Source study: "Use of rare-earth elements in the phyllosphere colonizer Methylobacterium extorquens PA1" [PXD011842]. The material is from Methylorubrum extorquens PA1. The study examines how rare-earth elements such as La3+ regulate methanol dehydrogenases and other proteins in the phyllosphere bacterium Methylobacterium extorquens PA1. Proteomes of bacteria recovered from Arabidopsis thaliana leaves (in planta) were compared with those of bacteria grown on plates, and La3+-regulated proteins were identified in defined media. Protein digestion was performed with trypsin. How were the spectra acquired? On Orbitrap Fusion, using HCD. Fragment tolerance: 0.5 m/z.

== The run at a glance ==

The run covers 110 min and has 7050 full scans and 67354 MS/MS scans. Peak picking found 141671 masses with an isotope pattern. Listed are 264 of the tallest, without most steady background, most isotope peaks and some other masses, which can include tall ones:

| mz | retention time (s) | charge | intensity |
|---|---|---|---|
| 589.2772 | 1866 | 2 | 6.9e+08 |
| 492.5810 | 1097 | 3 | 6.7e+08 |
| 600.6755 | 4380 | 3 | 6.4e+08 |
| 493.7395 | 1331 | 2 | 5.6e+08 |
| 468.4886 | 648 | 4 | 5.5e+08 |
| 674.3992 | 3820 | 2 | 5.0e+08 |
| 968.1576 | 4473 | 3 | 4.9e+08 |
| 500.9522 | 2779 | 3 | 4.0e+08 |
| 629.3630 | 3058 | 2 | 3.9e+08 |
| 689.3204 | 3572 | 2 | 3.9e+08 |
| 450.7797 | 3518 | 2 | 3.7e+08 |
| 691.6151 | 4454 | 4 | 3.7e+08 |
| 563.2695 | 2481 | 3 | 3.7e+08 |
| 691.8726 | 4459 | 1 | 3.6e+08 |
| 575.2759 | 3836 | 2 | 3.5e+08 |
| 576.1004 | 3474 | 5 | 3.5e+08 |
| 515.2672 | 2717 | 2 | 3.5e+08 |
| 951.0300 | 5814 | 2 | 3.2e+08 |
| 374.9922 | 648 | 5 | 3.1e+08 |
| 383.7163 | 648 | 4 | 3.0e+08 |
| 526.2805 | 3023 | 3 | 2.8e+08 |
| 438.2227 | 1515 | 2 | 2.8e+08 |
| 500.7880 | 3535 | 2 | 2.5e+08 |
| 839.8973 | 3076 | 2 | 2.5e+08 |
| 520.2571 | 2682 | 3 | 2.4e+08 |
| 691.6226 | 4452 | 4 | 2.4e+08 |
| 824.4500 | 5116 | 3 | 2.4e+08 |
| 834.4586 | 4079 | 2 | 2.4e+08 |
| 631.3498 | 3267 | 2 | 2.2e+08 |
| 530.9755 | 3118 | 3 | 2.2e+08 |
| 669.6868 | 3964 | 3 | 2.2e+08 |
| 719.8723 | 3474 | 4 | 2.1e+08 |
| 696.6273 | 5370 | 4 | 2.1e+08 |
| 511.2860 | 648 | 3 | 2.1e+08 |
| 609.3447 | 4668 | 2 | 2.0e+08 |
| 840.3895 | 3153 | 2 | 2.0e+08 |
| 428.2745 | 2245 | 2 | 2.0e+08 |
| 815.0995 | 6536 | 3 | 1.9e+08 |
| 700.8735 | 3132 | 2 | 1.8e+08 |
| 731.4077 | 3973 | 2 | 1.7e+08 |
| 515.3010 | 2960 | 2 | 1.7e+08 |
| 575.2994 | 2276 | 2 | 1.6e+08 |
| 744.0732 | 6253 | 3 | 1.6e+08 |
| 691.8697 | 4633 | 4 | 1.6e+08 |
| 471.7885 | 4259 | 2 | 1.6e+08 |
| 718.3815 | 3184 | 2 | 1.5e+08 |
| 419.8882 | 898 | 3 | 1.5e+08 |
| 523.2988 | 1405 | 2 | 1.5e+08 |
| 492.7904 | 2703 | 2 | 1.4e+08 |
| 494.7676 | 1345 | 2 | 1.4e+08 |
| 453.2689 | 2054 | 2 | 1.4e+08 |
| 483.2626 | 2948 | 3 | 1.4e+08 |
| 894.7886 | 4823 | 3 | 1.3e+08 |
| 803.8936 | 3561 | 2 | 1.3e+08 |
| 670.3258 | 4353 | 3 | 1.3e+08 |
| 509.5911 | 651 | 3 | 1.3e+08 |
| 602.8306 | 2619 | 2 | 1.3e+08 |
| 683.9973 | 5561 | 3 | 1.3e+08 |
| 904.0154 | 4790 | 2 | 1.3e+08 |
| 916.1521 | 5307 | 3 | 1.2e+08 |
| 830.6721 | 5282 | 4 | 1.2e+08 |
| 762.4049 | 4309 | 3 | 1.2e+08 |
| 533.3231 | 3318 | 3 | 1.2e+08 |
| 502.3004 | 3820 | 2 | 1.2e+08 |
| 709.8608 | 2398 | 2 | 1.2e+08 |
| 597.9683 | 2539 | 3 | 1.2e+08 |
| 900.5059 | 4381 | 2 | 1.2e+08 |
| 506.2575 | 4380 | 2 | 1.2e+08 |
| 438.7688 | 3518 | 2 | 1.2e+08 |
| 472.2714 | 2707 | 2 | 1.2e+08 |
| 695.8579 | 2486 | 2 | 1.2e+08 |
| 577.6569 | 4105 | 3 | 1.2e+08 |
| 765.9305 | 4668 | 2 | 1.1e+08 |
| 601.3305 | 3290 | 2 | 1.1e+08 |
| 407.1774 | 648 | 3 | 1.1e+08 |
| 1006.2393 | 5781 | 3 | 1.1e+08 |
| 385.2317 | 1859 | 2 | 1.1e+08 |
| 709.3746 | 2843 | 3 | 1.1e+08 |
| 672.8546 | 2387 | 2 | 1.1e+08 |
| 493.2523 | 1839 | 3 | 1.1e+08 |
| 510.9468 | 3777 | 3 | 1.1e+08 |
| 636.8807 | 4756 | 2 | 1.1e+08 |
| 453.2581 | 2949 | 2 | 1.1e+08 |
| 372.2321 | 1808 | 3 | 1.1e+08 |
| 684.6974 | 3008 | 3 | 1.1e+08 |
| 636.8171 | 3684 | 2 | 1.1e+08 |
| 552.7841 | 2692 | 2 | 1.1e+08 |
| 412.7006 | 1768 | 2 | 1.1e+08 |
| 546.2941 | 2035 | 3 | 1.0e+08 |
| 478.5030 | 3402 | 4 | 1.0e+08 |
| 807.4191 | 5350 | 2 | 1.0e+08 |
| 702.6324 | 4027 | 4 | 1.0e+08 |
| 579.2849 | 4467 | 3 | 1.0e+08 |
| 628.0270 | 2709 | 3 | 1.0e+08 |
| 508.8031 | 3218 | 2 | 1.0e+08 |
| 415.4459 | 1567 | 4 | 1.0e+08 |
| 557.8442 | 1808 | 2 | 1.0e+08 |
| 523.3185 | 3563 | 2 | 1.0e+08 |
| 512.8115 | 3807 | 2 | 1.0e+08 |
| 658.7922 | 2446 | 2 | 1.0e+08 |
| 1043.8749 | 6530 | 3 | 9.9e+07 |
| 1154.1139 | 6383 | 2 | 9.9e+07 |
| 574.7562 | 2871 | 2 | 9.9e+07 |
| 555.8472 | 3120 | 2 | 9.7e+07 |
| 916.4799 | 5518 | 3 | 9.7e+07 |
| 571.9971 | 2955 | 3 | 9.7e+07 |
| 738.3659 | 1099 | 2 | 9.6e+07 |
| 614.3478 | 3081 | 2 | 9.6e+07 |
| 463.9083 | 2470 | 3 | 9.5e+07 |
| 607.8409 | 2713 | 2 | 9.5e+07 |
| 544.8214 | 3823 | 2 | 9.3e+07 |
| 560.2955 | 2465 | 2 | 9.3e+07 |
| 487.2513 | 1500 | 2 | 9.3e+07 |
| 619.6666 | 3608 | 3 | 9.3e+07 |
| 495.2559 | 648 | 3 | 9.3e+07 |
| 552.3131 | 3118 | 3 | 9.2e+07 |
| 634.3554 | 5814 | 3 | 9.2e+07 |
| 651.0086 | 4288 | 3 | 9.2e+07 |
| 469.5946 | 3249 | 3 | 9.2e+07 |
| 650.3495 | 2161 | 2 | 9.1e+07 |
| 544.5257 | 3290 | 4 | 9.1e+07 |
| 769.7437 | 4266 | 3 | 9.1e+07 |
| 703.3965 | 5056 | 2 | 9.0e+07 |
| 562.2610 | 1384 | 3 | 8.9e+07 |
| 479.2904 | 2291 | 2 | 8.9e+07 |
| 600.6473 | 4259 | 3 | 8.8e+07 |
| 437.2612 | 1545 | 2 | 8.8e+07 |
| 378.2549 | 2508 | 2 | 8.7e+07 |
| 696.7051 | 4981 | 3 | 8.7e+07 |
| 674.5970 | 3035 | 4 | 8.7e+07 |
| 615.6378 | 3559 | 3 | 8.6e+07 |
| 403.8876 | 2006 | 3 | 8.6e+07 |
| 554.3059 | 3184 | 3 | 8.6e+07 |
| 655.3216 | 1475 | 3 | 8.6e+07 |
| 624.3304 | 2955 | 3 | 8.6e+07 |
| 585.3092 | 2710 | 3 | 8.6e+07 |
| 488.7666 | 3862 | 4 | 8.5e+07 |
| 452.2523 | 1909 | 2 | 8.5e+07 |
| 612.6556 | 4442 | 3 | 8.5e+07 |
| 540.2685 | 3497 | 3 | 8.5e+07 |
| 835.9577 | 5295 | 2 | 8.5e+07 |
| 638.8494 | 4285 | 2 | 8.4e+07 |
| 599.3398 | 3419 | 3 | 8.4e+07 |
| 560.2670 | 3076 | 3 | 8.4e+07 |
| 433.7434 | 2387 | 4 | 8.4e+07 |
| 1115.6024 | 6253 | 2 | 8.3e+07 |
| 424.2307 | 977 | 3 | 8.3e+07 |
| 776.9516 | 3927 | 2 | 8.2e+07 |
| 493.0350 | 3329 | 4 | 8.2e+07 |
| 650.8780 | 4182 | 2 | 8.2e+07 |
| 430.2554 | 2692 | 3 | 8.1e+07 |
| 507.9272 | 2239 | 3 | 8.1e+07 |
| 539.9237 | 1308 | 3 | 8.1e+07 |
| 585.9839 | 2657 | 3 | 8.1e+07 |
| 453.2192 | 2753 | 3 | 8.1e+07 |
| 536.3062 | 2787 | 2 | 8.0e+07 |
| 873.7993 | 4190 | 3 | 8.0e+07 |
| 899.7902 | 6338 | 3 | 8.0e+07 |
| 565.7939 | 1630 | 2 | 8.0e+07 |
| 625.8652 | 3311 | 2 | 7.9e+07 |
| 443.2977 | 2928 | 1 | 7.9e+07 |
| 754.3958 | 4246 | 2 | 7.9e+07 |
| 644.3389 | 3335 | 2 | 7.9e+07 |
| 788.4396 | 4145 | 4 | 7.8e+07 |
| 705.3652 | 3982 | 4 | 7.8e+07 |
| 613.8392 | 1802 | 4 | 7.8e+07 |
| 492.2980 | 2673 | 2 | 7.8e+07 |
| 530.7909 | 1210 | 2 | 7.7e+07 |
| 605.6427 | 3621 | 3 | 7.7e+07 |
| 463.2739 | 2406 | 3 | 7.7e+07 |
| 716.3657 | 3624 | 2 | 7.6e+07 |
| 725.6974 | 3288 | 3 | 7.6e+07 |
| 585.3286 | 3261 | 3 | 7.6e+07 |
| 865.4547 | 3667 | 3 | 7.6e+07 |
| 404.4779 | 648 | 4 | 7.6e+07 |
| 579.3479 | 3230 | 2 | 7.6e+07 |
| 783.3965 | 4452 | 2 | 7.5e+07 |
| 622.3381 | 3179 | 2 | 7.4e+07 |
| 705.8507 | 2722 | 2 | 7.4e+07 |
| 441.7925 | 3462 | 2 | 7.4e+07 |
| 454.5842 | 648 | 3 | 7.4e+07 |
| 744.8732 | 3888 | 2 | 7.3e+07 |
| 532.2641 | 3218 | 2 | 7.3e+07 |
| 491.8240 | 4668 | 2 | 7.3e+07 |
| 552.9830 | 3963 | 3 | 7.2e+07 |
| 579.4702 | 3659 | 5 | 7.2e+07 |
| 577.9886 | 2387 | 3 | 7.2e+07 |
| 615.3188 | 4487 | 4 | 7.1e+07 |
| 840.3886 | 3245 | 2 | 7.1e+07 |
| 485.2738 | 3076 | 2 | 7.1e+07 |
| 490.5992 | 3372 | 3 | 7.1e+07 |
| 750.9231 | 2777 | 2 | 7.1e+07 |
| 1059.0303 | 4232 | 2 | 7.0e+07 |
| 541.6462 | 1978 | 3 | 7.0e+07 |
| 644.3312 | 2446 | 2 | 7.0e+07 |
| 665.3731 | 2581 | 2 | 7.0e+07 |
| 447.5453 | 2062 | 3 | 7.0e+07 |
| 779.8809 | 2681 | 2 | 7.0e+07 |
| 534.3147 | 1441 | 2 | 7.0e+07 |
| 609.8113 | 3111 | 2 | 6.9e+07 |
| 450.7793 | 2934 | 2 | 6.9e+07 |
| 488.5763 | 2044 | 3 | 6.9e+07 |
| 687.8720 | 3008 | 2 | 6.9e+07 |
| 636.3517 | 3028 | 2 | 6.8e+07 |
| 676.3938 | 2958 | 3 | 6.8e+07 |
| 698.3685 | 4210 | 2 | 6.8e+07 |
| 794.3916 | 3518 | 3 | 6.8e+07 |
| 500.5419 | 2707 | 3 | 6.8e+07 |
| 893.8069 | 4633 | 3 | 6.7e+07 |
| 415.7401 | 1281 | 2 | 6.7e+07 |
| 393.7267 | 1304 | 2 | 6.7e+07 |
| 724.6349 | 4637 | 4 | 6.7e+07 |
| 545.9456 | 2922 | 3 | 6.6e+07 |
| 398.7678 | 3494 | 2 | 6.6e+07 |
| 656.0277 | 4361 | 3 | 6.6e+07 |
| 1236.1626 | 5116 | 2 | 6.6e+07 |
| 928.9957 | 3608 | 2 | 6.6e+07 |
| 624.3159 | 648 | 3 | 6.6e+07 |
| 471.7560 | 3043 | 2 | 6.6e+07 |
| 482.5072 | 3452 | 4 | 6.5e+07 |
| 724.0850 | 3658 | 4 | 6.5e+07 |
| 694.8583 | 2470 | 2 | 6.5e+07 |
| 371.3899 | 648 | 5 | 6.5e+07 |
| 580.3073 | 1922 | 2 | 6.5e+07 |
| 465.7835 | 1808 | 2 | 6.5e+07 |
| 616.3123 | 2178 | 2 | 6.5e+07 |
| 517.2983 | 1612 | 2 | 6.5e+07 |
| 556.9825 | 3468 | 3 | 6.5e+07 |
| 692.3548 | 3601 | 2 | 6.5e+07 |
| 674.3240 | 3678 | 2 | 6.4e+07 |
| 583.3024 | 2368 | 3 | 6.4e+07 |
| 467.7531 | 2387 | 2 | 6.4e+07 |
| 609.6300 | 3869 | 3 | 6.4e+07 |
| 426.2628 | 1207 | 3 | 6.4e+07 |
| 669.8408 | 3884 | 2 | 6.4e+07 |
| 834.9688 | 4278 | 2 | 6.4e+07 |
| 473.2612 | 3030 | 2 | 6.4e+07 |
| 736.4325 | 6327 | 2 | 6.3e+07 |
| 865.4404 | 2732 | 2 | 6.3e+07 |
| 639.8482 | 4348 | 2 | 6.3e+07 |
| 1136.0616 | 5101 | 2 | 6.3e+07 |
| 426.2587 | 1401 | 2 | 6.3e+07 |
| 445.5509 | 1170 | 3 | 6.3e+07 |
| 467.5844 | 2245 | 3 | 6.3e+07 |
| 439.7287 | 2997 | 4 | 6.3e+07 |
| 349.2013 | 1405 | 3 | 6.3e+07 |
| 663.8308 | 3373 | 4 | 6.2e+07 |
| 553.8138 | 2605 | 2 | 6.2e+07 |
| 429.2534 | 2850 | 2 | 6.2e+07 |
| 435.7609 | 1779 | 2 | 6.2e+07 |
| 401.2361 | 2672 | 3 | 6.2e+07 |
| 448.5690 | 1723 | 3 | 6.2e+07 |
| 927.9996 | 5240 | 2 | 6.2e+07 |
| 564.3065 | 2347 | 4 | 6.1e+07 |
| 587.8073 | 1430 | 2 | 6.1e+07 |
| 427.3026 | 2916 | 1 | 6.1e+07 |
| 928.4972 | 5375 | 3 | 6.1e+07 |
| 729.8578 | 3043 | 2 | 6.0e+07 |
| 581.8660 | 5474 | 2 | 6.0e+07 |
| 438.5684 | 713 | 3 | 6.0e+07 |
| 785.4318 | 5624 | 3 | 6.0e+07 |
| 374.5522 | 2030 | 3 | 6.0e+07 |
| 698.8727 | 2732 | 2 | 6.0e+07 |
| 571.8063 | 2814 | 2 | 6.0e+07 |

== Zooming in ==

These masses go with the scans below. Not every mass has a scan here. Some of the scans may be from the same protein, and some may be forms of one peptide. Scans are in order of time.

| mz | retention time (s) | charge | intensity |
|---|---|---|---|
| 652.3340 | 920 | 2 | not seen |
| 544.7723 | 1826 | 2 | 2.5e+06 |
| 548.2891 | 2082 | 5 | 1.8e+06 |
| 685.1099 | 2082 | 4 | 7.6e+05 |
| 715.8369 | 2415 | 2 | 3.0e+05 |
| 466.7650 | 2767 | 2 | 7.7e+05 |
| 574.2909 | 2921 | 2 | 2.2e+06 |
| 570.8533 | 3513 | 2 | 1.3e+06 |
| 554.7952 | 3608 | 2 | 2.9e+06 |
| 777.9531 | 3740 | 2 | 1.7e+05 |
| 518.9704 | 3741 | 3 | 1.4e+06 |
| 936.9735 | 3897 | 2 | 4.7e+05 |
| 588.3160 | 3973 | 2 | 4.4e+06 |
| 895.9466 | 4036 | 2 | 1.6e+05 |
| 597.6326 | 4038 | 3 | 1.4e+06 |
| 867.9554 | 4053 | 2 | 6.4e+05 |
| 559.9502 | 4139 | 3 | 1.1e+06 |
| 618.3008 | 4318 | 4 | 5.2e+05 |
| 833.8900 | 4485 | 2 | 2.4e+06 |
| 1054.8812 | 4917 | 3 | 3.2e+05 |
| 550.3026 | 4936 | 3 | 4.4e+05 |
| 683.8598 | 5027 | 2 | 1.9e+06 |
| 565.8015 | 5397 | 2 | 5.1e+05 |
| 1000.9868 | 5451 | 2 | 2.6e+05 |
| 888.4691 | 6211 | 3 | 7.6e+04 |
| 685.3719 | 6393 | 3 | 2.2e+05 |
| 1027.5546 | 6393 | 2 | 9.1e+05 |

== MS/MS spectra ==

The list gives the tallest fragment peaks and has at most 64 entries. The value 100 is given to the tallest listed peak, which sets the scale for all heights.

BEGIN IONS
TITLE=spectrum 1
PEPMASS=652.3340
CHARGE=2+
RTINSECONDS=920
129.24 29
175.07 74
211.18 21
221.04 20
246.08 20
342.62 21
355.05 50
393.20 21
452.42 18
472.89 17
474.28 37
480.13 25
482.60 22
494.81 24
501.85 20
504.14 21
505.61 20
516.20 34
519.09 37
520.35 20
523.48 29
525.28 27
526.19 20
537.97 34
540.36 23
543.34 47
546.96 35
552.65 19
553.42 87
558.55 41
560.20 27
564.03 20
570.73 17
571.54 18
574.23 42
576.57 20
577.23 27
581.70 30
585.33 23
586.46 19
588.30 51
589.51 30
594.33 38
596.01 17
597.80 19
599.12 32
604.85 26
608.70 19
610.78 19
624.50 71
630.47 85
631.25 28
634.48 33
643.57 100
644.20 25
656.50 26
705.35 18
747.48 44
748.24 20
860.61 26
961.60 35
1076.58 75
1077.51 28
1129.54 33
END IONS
Sequence: ARDTLVENTER
Confidence: 0.99
Alternative assignments: none
Labelled peaks: 175.07 is y1, 211.18 is b2-NH3, 519.09 is y4, 540.36 is b5-NH3, 643.57 is precursor-H2O²⁺, 656.50 is b6, 747.48 is y6, 860.61 is y7, 961.60 is y8, 1076.58 is y9, 1077.51 is y9 isotope, 1129.54 is b10

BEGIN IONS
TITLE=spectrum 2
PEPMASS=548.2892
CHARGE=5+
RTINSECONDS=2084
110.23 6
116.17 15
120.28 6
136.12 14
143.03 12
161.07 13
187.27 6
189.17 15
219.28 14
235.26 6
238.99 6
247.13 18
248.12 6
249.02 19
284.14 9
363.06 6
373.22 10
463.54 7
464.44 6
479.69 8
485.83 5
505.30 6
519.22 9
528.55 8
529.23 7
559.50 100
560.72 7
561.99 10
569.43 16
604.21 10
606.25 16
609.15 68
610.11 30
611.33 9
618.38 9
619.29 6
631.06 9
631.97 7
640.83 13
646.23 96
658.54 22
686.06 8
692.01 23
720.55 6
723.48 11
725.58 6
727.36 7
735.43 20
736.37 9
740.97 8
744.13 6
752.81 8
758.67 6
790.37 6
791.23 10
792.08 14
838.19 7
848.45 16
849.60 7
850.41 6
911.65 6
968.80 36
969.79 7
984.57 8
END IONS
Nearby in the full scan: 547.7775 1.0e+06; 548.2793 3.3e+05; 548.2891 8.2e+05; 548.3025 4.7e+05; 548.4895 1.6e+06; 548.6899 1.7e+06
Sequence: STLYVTHPSAVEHVVPTGHPERPAR
Confidence: 0.90
Alternative assignments: none
Labelled peaks: 110.23 is immonium H, 136.12 is immonium Y, 161.07 is a2, 189.17 is b2, 284.14 is b3-H2O, 529.23 is b10²⁺, 559.50 is y10²⁺, 609.15 is y11²⁺, 646.23 is y18³⁺, 658.54 is y12²⁺, 692.01 is y19³⁺, 791.23 is y14²⁺, 968.80 is y18²⁺

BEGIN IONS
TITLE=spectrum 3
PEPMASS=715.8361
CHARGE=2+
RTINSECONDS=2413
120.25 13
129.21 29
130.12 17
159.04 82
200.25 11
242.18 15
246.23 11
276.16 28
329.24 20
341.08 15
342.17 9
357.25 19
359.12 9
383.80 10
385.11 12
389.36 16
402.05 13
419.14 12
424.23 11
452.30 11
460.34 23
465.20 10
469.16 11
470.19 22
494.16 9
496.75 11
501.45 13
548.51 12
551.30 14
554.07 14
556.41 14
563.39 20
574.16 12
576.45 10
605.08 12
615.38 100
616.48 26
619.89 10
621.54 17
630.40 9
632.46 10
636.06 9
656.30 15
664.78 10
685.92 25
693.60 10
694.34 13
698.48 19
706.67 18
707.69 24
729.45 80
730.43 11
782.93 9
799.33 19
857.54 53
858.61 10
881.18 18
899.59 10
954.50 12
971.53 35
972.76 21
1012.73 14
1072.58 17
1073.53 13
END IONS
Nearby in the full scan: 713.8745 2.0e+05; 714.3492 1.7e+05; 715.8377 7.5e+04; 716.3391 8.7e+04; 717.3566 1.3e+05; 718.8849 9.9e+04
Sequence: GDWTNQNPEITR
Confidence: 0.99
Alternative assignments: none
Labelled peaks: 159.04 is immonium W, 276.16 is y2, 341.08 is b3-H2O, 359.12 is b3, 389.36 is y3, 460.34 is b4, 574.16 is b5, 615.38 is y5, 616.48 is y5 isotope, 729.45 is y6, 730.43 is y6 isotope, 799.33 is b7-NH3, 857.54 is y7, 858.61 is y7 isotope, 954.50 is y8-NH3, 971.53 is y8, 1072.58 is y9, 1073.53 is y9 isotope

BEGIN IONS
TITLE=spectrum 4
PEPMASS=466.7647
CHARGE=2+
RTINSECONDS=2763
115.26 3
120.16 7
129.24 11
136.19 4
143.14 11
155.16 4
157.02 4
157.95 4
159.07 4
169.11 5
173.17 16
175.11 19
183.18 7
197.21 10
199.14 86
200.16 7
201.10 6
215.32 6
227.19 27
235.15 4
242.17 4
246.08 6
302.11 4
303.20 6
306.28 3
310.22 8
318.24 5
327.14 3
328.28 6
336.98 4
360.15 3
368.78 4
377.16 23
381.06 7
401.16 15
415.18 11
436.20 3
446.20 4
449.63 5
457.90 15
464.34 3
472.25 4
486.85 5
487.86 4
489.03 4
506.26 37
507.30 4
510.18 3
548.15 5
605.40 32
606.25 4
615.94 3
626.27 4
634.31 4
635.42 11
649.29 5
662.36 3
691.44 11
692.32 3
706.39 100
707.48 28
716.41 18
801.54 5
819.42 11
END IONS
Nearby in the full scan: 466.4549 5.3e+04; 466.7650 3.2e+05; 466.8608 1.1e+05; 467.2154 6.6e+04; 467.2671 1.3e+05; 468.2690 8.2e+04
Sequence: LLTVEAMR
Confidence: 0.99
Alternative assignments: none
Labelled peaks: 175.11 is y1, 199.14 is a2, 227.19 is b2, 303.20 is y5²⁺, 306.28 is y2, 310.22 is b3-H2O, 328.28 is b3, 360.15 is y3-NH3, 377.16 is y3, 457.90 is precursor-H2O²⁺, 506.26 is y4, 507.30 is y4 isotope, 605.40 is y5, 606.25 is y5 isotope, 706.39 is y6, 707.48 is y6 isotope, 801.54 is y7-H2O, 819.42 is y7

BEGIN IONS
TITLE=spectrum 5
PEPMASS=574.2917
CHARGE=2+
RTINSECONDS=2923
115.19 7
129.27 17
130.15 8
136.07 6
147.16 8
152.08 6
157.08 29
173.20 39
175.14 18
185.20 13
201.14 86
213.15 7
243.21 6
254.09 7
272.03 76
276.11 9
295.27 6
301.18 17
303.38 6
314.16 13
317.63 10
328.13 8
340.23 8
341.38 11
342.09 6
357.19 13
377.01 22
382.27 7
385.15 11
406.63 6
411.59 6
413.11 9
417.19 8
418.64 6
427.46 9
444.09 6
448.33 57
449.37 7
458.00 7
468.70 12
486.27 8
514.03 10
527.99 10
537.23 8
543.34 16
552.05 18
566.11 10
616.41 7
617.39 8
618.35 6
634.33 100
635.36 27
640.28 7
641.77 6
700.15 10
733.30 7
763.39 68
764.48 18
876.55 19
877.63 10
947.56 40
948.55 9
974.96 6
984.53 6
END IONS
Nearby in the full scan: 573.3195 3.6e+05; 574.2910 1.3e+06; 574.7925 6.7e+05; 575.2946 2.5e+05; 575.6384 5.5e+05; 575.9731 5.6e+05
Sequence: AEALEWATTR
Confidence: 0.99
Alternative assignments: none
Labelled peaks: 157.08 is y1-H2O, 173.20 is a2, 175.14 is y1, 201.14 is b2, 254.09 is b3-H2O, 272.03 is b3, 276.11 is y2, 317.63 is y5²⁺, 357.19 is a4, 377.01 is y3, 382.27 is y6²⁺, 385.15 is b4, 448.33 is y4, 449.37 is y4 isotope, 566.11 is precursor-NH3²⁺, 616.41 is y5-H2O, 617.39 is y5-NH3, 634.33 is y5, 635.36 is y5 isotope, 700.15 is b6, 763.39 is y6, 764.48 is y6 isotope, 876.55 is y7, 877.63 is y7 isotope, 947.56 is y8, 948.55 is y8 isotope

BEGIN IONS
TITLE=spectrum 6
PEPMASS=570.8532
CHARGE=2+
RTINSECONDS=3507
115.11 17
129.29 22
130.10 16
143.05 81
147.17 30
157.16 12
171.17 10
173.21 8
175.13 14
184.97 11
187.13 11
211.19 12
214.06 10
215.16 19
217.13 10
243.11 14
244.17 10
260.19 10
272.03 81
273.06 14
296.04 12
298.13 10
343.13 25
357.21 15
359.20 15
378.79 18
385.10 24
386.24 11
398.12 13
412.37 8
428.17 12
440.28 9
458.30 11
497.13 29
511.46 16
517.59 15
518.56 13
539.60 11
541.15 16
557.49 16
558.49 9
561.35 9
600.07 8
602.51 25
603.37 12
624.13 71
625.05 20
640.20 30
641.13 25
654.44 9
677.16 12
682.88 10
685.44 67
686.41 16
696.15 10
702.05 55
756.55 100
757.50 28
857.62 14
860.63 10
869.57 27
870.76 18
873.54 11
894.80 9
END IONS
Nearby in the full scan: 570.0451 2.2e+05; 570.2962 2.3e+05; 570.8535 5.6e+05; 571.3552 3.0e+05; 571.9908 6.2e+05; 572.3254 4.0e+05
Sequence: AAEIAGAVVVLK
Confidence: 0.99
Alternative assignments: none
Labelled peaks: 115.11 is a2, 143.05 is b2, 147.17 is y1, 260.19 is y2, 272.03 is b3, 357.21 is a4, 359.20 is y3, 378.79 is y8²⁺, 385.10 is b4, 428.17 is a5, 440.28 is y4-H2O, 458.30 is y4, 557.49 is y5, 685.44 is y7, 686.41 is y7 isotope, 756.55 is y8, 757.50 is y8 isotope, 869.57 is y9, 870.76 is y9 isotope

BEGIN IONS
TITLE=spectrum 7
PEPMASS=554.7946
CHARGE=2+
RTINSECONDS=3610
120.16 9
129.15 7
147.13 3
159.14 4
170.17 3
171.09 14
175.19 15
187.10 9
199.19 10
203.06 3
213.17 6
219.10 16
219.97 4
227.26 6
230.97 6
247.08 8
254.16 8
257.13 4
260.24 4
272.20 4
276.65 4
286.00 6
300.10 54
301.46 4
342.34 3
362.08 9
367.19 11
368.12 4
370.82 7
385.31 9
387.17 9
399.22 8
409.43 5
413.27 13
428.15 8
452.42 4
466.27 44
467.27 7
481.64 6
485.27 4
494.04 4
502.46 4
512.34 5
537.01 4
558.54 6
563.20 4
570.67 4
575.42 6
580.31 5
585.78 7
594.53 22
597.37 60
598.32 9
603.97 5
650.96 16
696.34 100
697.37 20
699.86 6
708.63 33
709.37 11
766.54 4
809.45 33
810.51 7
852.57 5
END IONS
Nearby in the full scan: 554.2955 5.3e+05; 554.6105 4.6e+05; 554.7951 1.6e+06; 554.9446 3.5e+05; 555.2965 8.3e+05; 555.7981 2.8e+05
Sequence: ADLIVMGAYR
Confidence: 0.90
Alternative assignments: ADLLVMGAYR [0.10]
Mass alone cannot separate the I and L versions.
Labelled peaks for the leading candidate: 159.14 is a2, 175.19 is y1, 187.10 is b2, 272.20 is a3, 300.10 is b3, 385.31 is a4, 413.27 is b4, 466.27 is y4, 467.27 is y4 isotope, 512.34 is b5, 580.31 is y5-NH3, 597.37 is y5, 598.32 is y5 isotope, 696.34 is y6, 697.37 is y6 isotope, 809.45 is y7, 810.51 is y7 isotope

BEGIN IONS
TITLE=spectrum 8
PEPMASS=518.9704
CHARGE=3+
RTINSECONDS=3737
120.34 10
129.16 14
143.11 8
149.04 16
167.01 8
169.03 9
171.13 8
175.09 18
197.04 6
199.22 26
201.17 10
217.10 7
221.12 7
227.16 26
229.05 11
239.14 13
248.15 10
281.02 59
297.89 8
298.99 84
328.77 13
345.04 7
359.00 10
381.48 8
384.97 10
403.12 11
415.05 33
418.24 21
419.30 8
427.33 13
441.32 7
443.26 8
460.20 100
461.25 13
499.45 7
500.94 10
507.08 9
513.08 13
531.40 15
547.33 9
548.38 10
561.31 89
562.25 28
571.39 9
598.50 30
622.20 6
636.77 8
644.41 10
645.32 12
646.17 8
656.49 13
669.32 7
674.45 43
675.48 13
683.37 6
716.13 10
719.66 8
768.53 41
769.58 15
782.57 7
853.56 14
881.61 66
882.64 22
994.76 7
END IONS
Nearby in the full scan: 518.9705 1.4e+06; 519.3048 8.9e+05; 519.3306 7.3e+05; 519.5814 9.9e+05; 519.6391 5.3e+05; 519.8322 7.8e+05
Sequence: VNRVEIGLLTGIDR
Confidence: 0.99
Alternative assignments: none
Labelled peaks: 175.09 is y1, 384.97 is b7²⁺, 443.26 is y4-NH3, 460.20 is y4, 461.25 is y4 isotope, 513.08 is precursor-H2O³⁺, 548.38 is b10²⁺, 561.31 is y5, 562.25 is y5 isotope, 598.50 is b5, 674.45 is y6, 675.48 is y6 isotope, 719.66 is y13-H2O²⁺, 768.53 is b7, 769.58 is b7 isotope, 881.61 is b8, 882.64 is b8 isotope, 994.76 is b9

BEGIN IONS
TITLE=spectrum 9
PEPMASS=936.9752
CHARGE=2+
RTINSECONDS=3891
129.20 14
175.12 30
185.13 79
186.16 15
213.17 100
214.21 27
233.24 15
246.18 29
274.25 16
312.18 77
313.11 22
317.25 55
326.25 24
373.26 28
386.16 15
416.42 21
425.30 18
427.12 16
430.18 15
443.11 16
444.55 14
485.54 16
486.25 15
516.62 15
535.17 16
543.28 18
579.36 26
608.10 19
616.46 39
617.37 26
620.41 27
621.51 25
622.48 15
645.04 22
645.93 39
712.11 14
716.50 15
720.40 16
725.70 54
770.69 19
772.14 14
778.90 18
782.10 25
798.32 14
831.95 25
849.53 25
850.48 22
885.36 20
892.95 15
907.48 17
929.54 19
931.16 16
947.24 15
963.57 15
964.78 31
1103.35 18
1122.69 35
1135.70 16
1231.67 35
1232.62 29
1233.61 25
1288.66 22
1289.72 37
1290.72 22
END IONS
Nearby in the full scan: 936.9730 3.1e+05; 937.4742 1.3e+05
Sequence: VLVLC[+57.0215]GPGNNGGDGFVAAR
Confidence: 0.99
Alternative assignments: none
Labelled peaks: 175.12 is y1, 185.13 is a2, 213.17 is b2, 246.18 is y2, 312.18 is b3, 317.25 is y3, 416.42 is y4 or y9-H2O²⁺, 425.30 is b4, 616.46 is y13²⁺, 620.41 is y6, 645.04 is y14²⁺, 849.53 is y9, 963.57 is y10, 1231.67 is y13, 1232.62 is y13 isotope, 1288.66 is y14

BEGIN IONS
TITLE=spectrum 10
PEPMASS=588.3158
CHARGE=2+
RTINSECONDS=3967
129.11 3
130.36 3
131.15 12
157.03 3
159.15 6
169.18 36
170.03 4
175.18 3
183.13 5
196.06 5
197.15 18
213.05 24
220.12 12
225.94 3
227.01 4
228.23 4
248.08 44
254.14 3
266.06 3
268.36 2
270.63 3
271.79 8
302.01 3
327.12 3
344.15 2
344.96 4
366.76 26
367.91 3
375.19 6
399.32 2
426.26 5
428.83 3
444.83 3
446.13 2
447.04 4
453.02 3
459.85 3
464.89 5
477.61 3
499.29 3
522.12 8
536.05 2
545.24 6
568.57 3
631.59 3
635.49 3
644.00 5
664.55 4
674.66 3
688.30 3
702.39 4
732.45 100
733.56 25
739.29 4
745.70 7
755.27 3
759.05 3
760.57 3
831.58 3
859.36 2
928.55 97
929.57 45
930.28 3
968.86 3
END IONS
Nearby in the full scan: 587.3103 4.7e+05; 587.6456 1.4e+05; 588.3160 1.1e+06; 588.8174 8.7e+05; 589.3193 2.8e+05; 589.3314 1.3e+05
Sequence: SC[+57.0215]PVPLFLSR
Confidence: 0.99
Alternative assignments: none
Labelled peaks: 175.18 is y1, 220.12 is a2, 248.08 is b2, 327.12 is b3-H2O, 366.76 is y6²⁺, 375.19 is y3, 426.26 is b4-H2O, 522.12 is y4, 732.45 is y6, 733.56 is y6 isotope, 831.58 is y7, 928.55 is y8, 929.57 is y8 isotope

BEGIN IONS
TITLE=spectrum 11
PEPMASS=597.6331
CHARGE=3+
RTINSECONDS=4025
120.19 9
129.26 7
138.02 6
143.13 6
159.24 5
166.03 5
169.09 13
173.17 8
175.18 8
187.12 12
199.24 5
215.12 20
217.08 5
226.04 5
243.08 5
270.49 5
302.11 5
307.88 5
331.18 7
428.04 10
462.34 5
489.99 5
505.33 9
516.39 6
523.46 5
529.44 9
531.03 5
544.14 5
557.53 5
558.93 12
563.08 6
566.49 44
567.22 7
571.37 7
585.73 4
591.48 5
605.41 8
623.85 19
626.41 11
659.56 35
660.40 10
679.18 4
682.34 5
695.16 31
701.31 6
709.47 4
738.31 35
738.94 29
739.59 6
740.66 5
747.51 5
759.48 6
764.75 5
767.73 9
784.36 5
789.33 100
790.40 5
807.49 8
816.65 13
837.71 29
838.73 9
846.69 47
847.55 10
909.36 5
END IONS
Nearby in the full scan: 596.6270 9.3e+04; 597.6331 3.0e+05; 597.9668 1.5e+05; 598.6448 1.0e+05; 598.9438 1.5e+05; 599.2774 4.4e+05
Sequence: VDTSAADAFLWGPERR
Confidence: 0.99
Alternative assignments: none
Labelled peaks: 120.19 is immonium F, 159.24 is immonium W, 175.18 is y1, 187.12 is a2, 215.12 is b2, 331.18 is y2, 531.03 is y8²⁺, 566.49 is y9²⁺, 623.85 is y10²⁺, 659.56 is y11²⁺, 695.16 is y12²⁺, 738.31 is y13²⁺, 789.33 is y14²⁺, 846.69 is y15²⁺

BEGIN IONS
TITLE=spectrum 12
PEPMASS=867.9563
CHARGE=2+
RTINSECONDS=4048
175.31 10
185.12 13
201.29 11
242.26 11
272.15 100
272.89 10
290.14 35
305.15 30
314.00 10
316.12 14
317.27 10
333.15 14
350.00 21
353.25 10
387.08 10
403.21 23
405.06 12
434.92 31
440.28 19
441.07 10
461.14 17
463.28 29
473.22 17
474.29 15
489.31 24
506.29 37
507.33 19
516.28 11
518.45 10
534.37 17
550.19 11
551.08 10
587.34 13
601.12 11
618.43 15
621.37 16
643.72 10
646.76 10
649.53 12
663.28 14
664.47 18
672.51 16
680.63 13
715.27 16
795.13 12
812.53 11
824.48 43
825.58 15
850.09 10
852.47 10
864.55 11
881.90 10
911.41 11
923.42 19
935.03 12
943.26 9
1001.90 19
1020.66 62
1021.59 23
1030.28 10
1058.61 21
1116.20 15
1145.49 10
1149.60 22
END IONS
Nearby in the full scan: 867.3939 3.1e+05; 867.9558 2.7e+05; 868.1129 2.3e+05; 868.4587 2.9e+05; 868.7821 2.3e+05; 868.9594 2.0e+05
Sequence: LGADTQEPVPINLDPR
Confidence: 0.99
Alternative assignments: none
Labelled peaks: 242.26 is b3, 272.15 is y2, 387.08 is y3, 440.28 is b5-H2O, 715.27 is b7, 824.48 is y7, 825.58 is y7 isotope, 911.41 is b9, 923.42 is y8, 1020.66 is y9, 1021.59 is y9 isotope, 1149.60 is y10

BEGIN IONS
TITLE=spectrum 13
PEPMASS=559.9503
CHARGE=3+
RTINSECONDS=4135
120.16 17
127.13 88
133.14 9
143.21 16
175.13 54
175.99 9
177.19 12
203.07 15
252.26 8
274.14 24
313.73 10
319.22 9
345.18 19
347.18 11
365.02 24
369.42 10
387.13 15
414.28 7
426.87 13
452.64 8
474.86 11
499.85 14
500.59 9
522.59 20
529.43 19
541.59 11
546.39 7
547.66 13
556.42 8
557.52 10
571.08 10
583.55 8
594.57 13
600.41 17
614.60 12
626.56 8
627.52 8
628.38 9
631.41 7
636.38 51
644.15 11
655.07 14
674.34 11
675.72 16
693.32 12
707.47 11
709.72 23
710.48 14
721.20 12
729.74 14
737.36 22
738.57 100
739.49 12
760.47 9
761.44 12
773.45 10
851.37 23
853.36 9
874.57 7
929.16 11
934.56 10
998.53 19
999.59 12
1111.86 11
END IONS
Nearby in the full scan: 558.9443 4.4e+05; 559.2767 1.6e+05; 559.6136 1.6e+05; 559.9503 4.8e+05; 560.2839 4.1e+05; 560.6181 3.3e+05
Sequence: AMGFC[+57.0215]LFNHAAIAVR
Confidence: 0.99
Alternative assignments: none
Labelled peaks: 120.16 is immonium F, 175.13 is y1, 203.07 is b2, 274.14 is y2, 345.18 is y3, 369.42 is y7²⁺, 414.28 is b7²⁺, 499.85 is y9²⁺, 529.43 is y5, 556.42 is y10²⁺, 600.41 is y6, 636.38 is y11²⁺, 709.72 is y12²⁺, 737.36 is y7, 738.57 is y13²⁺, 851.37 is y8, 998.53 is y9, 999.59 is y9 isotope

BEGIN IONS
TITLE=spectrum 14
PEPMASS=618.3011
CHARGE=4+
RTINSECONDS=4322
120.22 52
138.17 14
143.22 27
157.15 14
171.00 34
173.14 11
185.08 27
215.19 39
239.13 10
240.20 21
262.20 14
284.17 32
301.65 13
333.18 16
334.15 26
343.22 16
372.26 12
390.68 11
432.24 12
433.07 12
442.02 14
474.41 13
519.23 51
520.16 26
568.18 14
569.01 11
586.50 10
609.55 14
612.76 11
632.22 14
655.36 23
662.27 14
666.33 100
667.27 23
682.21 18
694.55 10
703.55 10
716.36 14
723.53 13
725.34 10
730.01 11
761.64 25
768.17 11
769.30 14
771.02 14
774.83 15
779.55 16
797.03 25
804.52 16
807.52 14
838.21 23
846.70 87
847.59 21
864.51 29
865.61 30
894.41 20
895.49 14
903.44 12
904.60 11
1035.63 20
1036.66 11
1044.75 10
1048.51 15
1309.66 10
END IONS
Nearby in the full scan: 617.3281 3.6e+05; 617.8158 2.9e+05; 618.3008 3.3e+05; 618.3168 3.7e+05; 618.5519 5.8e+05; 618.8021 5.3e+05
Sequence: VALVDFDVHHGNGSQDIFWADK
Confidence: 0.99
Alternative assignments: none
Labelled peaks: 120.22 is immonium F, 171.00 is b2, 262.20 is y2, 284.17 is b3, 333.18 is y3, 519.23 is y4, 609.55 is y16³⁺, 666.33 is y5, 667.27 is y5 isotope, 725.34 is b14²⁺, 846.70 is b16²⁺, 894.41 is y7, 895.49 is y7 isotope, 1035.63 is y18-H2O²⁺, 1044.75 is y18²⁺

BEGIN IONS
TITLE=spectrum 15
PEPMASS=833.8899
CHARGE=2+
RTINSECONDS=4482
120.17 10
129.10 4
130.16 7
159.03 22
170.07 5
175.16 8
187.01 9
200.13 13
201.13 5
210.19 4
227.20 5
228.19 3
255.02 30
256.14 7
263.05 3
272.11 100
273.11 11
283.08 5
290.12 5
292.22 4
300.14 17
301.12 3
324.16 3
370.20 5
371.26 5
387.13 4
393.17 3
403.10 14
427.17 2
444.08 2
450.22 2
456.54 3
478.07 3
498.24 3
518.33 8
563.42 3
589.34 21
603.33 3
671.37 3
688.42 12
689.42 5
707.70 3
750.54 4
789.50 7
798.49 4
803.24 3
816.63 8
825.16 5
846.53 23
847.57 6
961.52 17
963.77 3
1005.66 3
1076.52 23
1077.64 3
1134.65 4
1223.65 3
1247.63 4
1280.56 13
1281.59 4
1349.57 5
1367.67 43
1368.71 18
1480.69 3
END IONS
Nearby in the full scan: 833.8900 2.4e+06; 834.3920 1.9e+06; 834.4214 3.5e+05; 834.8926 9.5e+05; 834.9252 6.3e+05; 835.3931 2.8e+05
Sequence: WISGFDDGTVADIDR
Confidence: 0.99
Alternative assignments: none
Labelled peaks: 120.17 is immonium F, 175.16 is y1, 272.11 is a2, 290.12 is y2, 300.14 is b2, 370.20 is b3-NH3, 387.13 is b3, 403.10 is y3, 518.33 is y4, 563.42 is a5, 589.34 is y5, 671.37 is y6-NH3, 688.42 is y6, 689.42 is y6 isotope, 789.50 is y7, 846.53 is y8, 847.57 is y8 isotope, 961.52 is y9, 1076.52 is y10, 1077.64 is y10 isotope, 1223.65 is y11, 1280.56 is y12, 1281.59 is y12 isotope, 1367.67 is y13, 1368.71 is y13 isotope, 1480.69 is y14

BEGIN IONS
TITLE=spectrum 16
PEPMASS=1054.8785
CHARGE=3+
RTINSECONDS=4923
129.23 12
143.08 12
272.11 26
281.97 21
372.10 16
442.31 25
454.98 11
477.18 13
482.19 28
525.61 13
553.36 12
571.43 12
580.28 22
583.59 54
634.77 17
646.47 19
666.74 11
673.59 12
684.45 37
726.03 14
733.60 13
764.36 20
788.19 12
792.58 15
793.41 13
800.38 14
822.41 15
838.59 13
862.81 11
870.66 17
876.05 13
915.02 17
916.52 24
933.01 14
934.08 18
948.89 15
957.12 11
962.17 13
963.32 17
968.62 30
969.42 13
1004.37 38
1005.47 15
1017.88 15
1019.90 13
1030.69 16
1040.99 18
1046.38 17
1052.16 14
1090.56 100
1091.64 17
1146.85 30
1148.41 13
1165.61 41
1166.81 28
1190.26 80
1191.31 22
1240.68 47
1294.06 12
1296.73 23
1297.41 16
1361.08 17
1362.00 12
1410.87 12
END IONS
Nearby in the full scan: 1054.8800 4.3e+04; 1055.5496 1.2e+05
Sequence: AAEAVEIVSIGDAAEIR[+0.9840]DSVPGAEFAPHLAR
Confidence: 0.25
Alternative assignments: AAEAVEIVSIGDAAEIRDSVPGAEFAPHLAR picked at isotope +1 [0.05]; anything else [0.70]
Labelled peaks for the leading candidate: 143.08 is b2, 272.11 is b3, 442.31 is b5, 553.36 is b6-H2O, 571.43 is b6, 583.59 is y11²⁺, 646.47 is y6-H2O or y18³⁺, 684.45 is b7, 870.66 is b9, 968.62 is y18²⁺, 1004.37 is y19²⁺, 1090.56 is y21²⁺, 1146.85 is y22²⁺, 1165.61 is y11, 1166.81 is y11 isotope, 1190.26 is y23²⁺, 1296.73 is y25²⁺, 1410.87 is y27²⁺

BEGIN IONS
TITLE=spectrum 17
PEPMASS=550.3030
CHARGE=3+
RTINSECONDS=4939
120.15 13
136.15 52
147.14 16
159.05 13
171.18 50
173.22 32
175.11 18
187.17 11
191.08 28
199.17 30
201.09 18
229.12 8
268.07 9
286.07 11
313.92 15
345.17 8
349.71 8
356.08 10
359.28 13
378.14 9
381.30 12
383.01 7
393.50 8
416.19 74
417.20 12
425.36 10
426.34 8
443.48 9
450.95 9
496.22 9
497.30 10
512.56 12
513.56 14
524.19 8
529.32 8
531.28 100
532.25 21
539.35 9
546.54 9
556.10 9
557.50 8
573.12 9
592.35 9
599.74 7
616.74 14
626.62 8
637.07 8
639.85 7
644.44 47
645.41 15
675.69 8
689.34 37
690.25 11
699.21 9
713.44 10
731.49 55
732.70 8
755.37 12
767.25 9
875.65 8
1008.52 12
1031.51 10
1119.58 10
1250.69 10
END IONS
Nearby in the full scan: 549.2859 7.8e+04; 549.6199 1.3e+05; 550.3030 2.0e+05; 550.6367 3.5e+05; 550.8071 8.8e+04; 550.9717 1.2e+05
Sequence: VVSILEGGYSLDGLAR
Confidence: 0.99
Alternative assignments: none
Labelled peaks: 136.15 is immonium Y, 171.18 is a2, 175.11 is y1, 199.17 is b2, 229.12 is y2-NH3, 286.07 is b3, 359.28 is y3, 378.14 is b8²⁺, 381.30 is b4-H2O, 416.19 is y4, 417.20 is y4 isotope, 450.95 is b9-H2O²⁺, 531.28 is y5, 532.25 is y5 isotope, 637.07 is b13-H2O²⁺, 644.44 is y6, 645.41 is y6 isotope, 713.44 is y7-H2O, 731.49 is y7, 755.37 is b8, 1008.52 is y10, 1119.58 is y11-H2O, 1250.69 is y12

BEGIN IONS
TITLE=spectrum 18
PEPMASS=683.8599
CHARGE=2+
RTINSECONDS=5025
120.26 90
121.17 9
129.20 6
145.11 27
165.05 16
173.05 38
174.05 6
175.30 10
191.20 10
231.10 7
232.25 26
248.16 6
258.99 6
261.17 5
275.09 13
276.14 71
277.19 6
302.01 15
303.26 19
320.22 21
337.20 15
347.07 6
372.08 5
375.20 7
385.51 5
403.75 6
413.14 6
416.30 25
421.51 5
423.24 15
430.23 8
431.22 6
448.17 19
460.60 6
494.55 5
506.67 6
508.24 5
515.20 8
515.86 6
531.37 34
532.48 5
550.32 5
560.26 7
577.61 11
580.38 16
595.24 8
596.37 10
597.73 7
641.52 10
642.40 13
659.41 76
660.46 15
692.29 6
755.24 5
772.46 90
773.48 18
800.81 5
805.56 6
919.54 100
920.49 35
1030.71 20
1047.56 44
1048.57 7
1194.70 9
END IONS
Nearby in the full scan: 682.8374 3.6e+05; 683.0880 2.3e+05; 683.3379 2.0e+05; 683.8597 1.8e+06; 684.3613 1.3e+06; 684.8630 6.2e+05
Sequence: TAFQFIQDLAGR
Confidence: 0.99
Alternative assignments: none
Labelled peaks: 120.26 is immonium F, 145.11 is a2, 173.05 is b2, 175.30 is y1, 232.25 is y2, 303.26 is y3, 320.22 is b3, 416.30 is y4, 430.23 is b4-H2O, 448.17 is b4, 531.37 is y5, 532.48 is y5 isotope, 595.24 is b5, 642.40 is y6-NH3, 659.41 is y6, 660.46 is y6 isotope, 772.46 is y7, 773.48 is y7 isotope, 919.54 is y8, 920.49 is y8 isotope, 1047.56 is y9, 1048.57 is y9 isotope, 1194.70 is y10

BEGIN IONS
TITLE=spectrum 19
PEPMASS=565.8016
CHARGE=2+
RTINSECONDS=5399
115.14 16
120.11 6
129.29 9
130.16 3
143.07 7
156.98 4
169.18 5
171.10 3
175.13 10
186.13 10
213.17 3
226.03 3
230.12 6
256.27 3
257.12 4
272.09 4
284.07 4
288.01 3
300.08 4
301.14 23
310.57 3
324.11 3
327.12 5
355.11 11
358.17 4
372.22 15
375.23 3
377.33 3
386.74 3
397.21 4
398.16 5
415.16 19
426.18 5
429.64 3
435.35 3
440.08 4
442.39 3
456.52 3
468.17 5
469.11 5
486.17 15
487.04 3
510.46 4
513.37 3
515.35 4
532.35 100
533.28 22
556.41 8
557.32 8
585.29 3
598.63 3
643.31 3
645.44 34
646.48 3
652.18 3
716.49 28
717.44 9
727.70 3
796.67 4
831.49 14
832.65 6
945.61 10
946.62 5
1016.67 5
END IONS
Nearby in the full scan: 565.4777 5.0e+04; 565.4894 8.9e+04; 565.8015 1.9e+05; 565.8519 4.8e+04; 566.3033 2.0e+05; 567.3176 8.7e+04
Sequence: [+43.0058]-AANDALPFLR
Confidence: 0.85
Alternative assignments: anything else [0.15]
Labelled peaks: 115.14 is b1, 120.11 is immonium F, 175.13 is y1, 186.13 is b2, 272.09 is a3, 300.08 is b3, 397.21 is b4-H2O, 398.16 is b4-NH3, 415.16 is b4, 435.35 is y3, 468.17 is b5-H2O, 469.11 is b5-NH3, 486.17 is b5, 487.04 is b5 isotope, 515.35 is y4-NH3, 532.35 is y4, 533.28 is y4 isotope, 645.44 is y5, 646.48 is y5 isotope, 716.49 is y6, 717.44 is y6 isotope, 831.49 is y7, 832.65 is y7 isotope, 945.61 is y8, 946.62 is y8 isotope, 1016.67 is y9

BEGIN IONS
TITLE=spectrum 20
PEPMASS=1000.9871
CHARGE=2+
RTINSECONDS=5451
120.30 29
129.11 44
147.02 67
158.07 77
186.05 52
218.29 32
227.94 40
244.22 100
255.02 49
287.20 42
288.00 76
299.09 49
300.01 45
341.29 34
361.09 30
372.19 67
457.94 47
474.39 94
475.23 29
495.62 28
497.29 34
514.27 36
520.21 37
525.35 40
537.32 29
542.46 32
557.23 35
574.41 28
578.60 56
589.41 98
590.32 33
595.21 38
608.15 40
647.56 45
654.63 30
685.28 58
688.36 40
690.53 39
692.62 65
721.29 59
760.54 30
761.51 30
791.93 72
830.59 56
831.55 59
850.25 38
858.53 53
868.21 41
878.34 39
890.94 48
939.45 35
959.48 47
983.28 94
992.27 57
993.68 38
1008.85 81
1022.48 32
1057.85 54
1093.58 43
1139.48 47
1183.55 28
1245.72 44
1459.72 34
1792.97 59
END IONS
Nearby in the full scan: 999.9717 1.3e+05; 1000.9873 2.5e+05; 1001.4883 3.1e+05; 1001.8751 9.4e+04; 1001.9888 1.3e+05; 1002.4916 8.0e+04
Sequence: no peptide assigned

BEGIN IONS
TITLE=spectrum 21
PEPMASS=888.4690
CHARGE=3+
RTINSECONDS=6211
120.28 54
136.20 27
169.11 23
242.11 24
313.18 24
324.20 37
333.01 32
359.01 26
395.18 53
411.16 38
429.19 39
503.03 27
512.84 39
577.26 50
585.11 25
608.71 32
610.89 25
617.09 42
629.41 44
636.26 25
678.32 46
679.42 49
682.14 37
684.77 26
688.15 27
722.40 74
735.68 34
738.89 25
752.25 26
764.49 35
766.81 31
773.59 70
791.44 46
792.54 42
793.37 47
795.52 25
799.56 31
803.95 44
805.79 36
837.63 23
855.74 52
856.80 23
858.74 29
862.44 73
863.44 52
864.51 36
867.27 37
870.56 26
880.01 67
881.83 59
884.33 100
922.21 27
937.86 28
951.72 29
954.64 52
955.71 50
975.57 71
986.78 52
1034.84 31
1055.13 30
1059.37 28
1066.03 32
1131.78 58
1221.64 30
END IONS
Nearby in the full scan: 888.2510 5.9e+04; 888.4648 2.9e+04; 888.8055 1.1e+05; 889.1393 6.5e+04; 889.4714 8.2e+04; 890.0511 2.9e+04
Sequence: LTLTPGDAGQPPEALAGVLALTEDGTR
Confidence: 0.90
Alternative assignments: none
Labelled peaks: 429.19 is b4, 577.26 is y5, 678.32 is y6, 722.40 is b15-H2O²⁺, 766.81 is b16²⁺, 791.44 is y7, 795.52 is b17²⁺, 855.74 is y17²⁺, 862.44 is y8, 863.44 is y8 isotope, 954.64 is b10, 975.57 is y9, 1131.78 is y11

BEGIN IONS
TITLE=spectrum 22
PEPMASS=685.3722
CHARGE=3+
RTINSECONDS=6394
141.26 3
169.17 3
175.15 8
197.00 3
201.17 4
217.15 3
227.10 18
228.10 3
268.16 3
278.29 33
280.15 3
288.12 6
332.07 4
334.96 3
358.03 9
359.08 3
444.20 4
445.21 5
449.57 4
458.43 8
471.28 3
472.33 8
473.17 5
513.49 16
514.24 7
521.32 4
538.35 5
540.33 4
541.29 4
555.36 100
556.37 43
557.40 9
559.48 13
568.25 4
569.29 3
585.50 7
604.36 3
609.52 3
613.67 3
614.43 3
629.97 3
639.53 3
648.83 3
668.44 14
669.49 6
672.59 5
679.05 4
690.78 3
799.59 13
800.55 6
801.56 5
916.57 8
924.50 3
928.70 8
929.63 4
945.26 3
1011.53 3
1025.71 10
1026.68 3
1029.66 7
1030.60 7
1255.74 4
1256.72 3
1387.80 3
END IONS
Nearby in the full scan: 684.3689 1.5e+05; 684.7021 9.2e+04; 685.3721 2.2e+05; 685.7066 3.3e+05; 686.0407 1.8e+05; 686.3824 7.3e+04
Sequence: FGPGLISEDLPEMIPAVLR
Confidence: 0.99
Alternative assignments: none
Labelled peaks: 175.15 is y1, 278.29 is y5²⁺, 334.96 is y6²⁺, 458.43 is y4, 472.33 is b5, 513.49 is y9²⁺, 555.36 is y5, 556.37 is y5 isotope, 585.50 is b6, 668.44 is y6, 669.49 is y6 isotope, 672.59 is b7, 799.59 is y7, 800.55 is y7 isotope, 916.57 is b9, 928.70 is y8, 929.63 is y8 isotope, 1025.71 is y9, 1026.68 is y9 isotope, 1029.66 is b10, 1255.74 is b12, 1256.72 is b12 isotope

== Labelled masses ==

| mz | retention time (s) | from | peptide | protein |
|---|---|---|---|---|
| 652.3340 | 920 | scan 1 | ARDTLVENTER | ATP-binding protein (A0AAX3WDA8) |
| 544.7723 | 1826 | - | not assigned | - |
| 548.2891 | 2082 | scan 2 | STLYVTHPSAVEHVVPTGHPERPAR | Histone deacetylase family protein (A0AAX3WQU1) |
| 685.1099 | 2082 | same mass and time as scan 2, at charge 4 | STLYVTHPSAVEHVVPTGHPERPAR | Histone deacetylase family protein (A0AAX3WQU1) |
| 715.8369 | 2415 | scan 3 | GDWTNQNPEITR | Putative thiol:disulfide interchange protein (A0A2N9AK95) |
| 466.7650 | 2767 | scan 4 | LLTVEAMR | nnrE |
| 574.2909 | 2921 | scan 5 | AEALEWATTR | ATP-binding protein (A0AAX3WDA8) |
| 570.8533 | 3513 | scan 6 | AAEIAGAVVVLK | nnrE |
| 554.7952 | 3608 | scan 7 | ADLIVMGAYR | Universal stress protein (A0AAX3WAQ6) |
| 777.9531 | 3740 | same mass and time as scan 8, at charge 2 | VNRVEIGLLTGIDR | ATP-binding protein (A0AAX3WDA8) |
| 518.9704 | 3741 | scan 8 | VNRVEIGLLTGIDR | ATP-binding protein (A0AAX3WDA8) |
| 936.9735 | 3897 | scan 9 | VLVLC[+57.0215]GPGNNGGDGFVAAR | a variant or close relative of nnrE |
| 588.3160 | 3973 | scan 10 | SC[+57.0215]PVPLFLSR | Universal stress protein (A0AAX3WAQ6) |
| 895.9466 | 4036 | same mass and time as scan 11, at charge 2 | VDTSAADAFLWGPERR | ATP-binding protein (A0AAX3WDA8) |
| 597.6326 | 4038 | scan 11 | VDTSAADAFLWGPERR | ATP-binding protein (A0AAX3WDA8) |
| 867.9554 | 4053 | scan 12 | LGADTQEPVPINLDPR | cheW |
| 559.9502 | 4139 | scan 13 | AMGFC[+57.0215]LFNHAAIAVR | Histone deacetylase family protein (A0AAX3WQU1) |
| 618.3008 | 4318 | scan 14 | VALVDFDVHHGNGSQDIFWADK | Histone deacetylase family protein (A0AAX3WQU1) |
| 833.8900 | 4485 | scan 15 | WISGFDDGTVADIDR | Universal stress protein (A0AAX3WAQ6) |
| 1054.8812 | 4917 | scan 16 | AAEAVEIVSIGDAAEIR[+0.9840]DSVPGAEFAPHLAR (only a guess) | Universal stress protein (A0AAX3WAQ6), if the peptide is right |
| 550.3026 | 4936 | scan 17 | VVSILEGGYSLDGLAR | Histone deacetylase family protein (A0AAX3WQU1) |
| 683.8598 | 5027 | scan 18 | TAFQFIQDLAGR | ATP-binding protein (A0AAX3WDA8) |
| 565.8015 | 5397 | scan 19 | [+43.0058]-AANDALPFLR | Universal stress protein (A0AAX3WAQ6) |
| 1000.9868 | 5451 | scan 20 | not assigned | - |
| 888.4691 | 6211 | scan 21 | LTLTPGDAGQPPEALAGVLALTEDGTR | Putative thiol:disulfide interchange protein (A0A2N9AK95) |
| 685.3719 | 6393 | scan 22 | FGPGLISEDLPEMIPAVLR | nnrE |
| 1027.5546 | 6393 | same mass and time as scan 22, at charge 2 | FGPGLISEDLPEMIPAVLR | nnrE |

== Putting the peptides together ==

- Scans 1, 5, 8, 11 and 18: 5 peptides of ATP-binding protein (KEC54_23700, A0AAX3WDA8, Methylorubrum extorquens). These scans cover residues 36-51, 58-82, 262-271 and 278-289 of its 296 residues.
- Scans 2, 13, 14 and 17: 4 peptides of Histone deacetylase family protein (KEC54_16650, A0AAX3WQU1, Methylorubrum extorquens). These scans cover residues 2-26, 131-145, 156-177 and 282-297 of its 309 residues.
- Scans 3 and 21: 2 peptides of Putative thiol:disulfide interchange protein (TK0001_1156, A0A2N9AK95, Methylorubrum extorquens). These scans cover residues 243-269 and 653-664 of its 711 residues.
- Scans 4, 6, 9 and 22: 4 peptides of Bifunctional NAD(P)H-hydrate repair enzyme (nnrE, A0AAX3WP31, Methylorubrum extorquens) or of its close relatives.
- Scans 7, 10, 15 and 19: 4 peptides of Universal stress protein (KEC54_19280, A0AAX3WAQ6, Methylorubrum extorquens). These scans cover residues 61-75, 180-189, 249-258 and 277-286 of its 286 residues. Scan 16 may belong here too.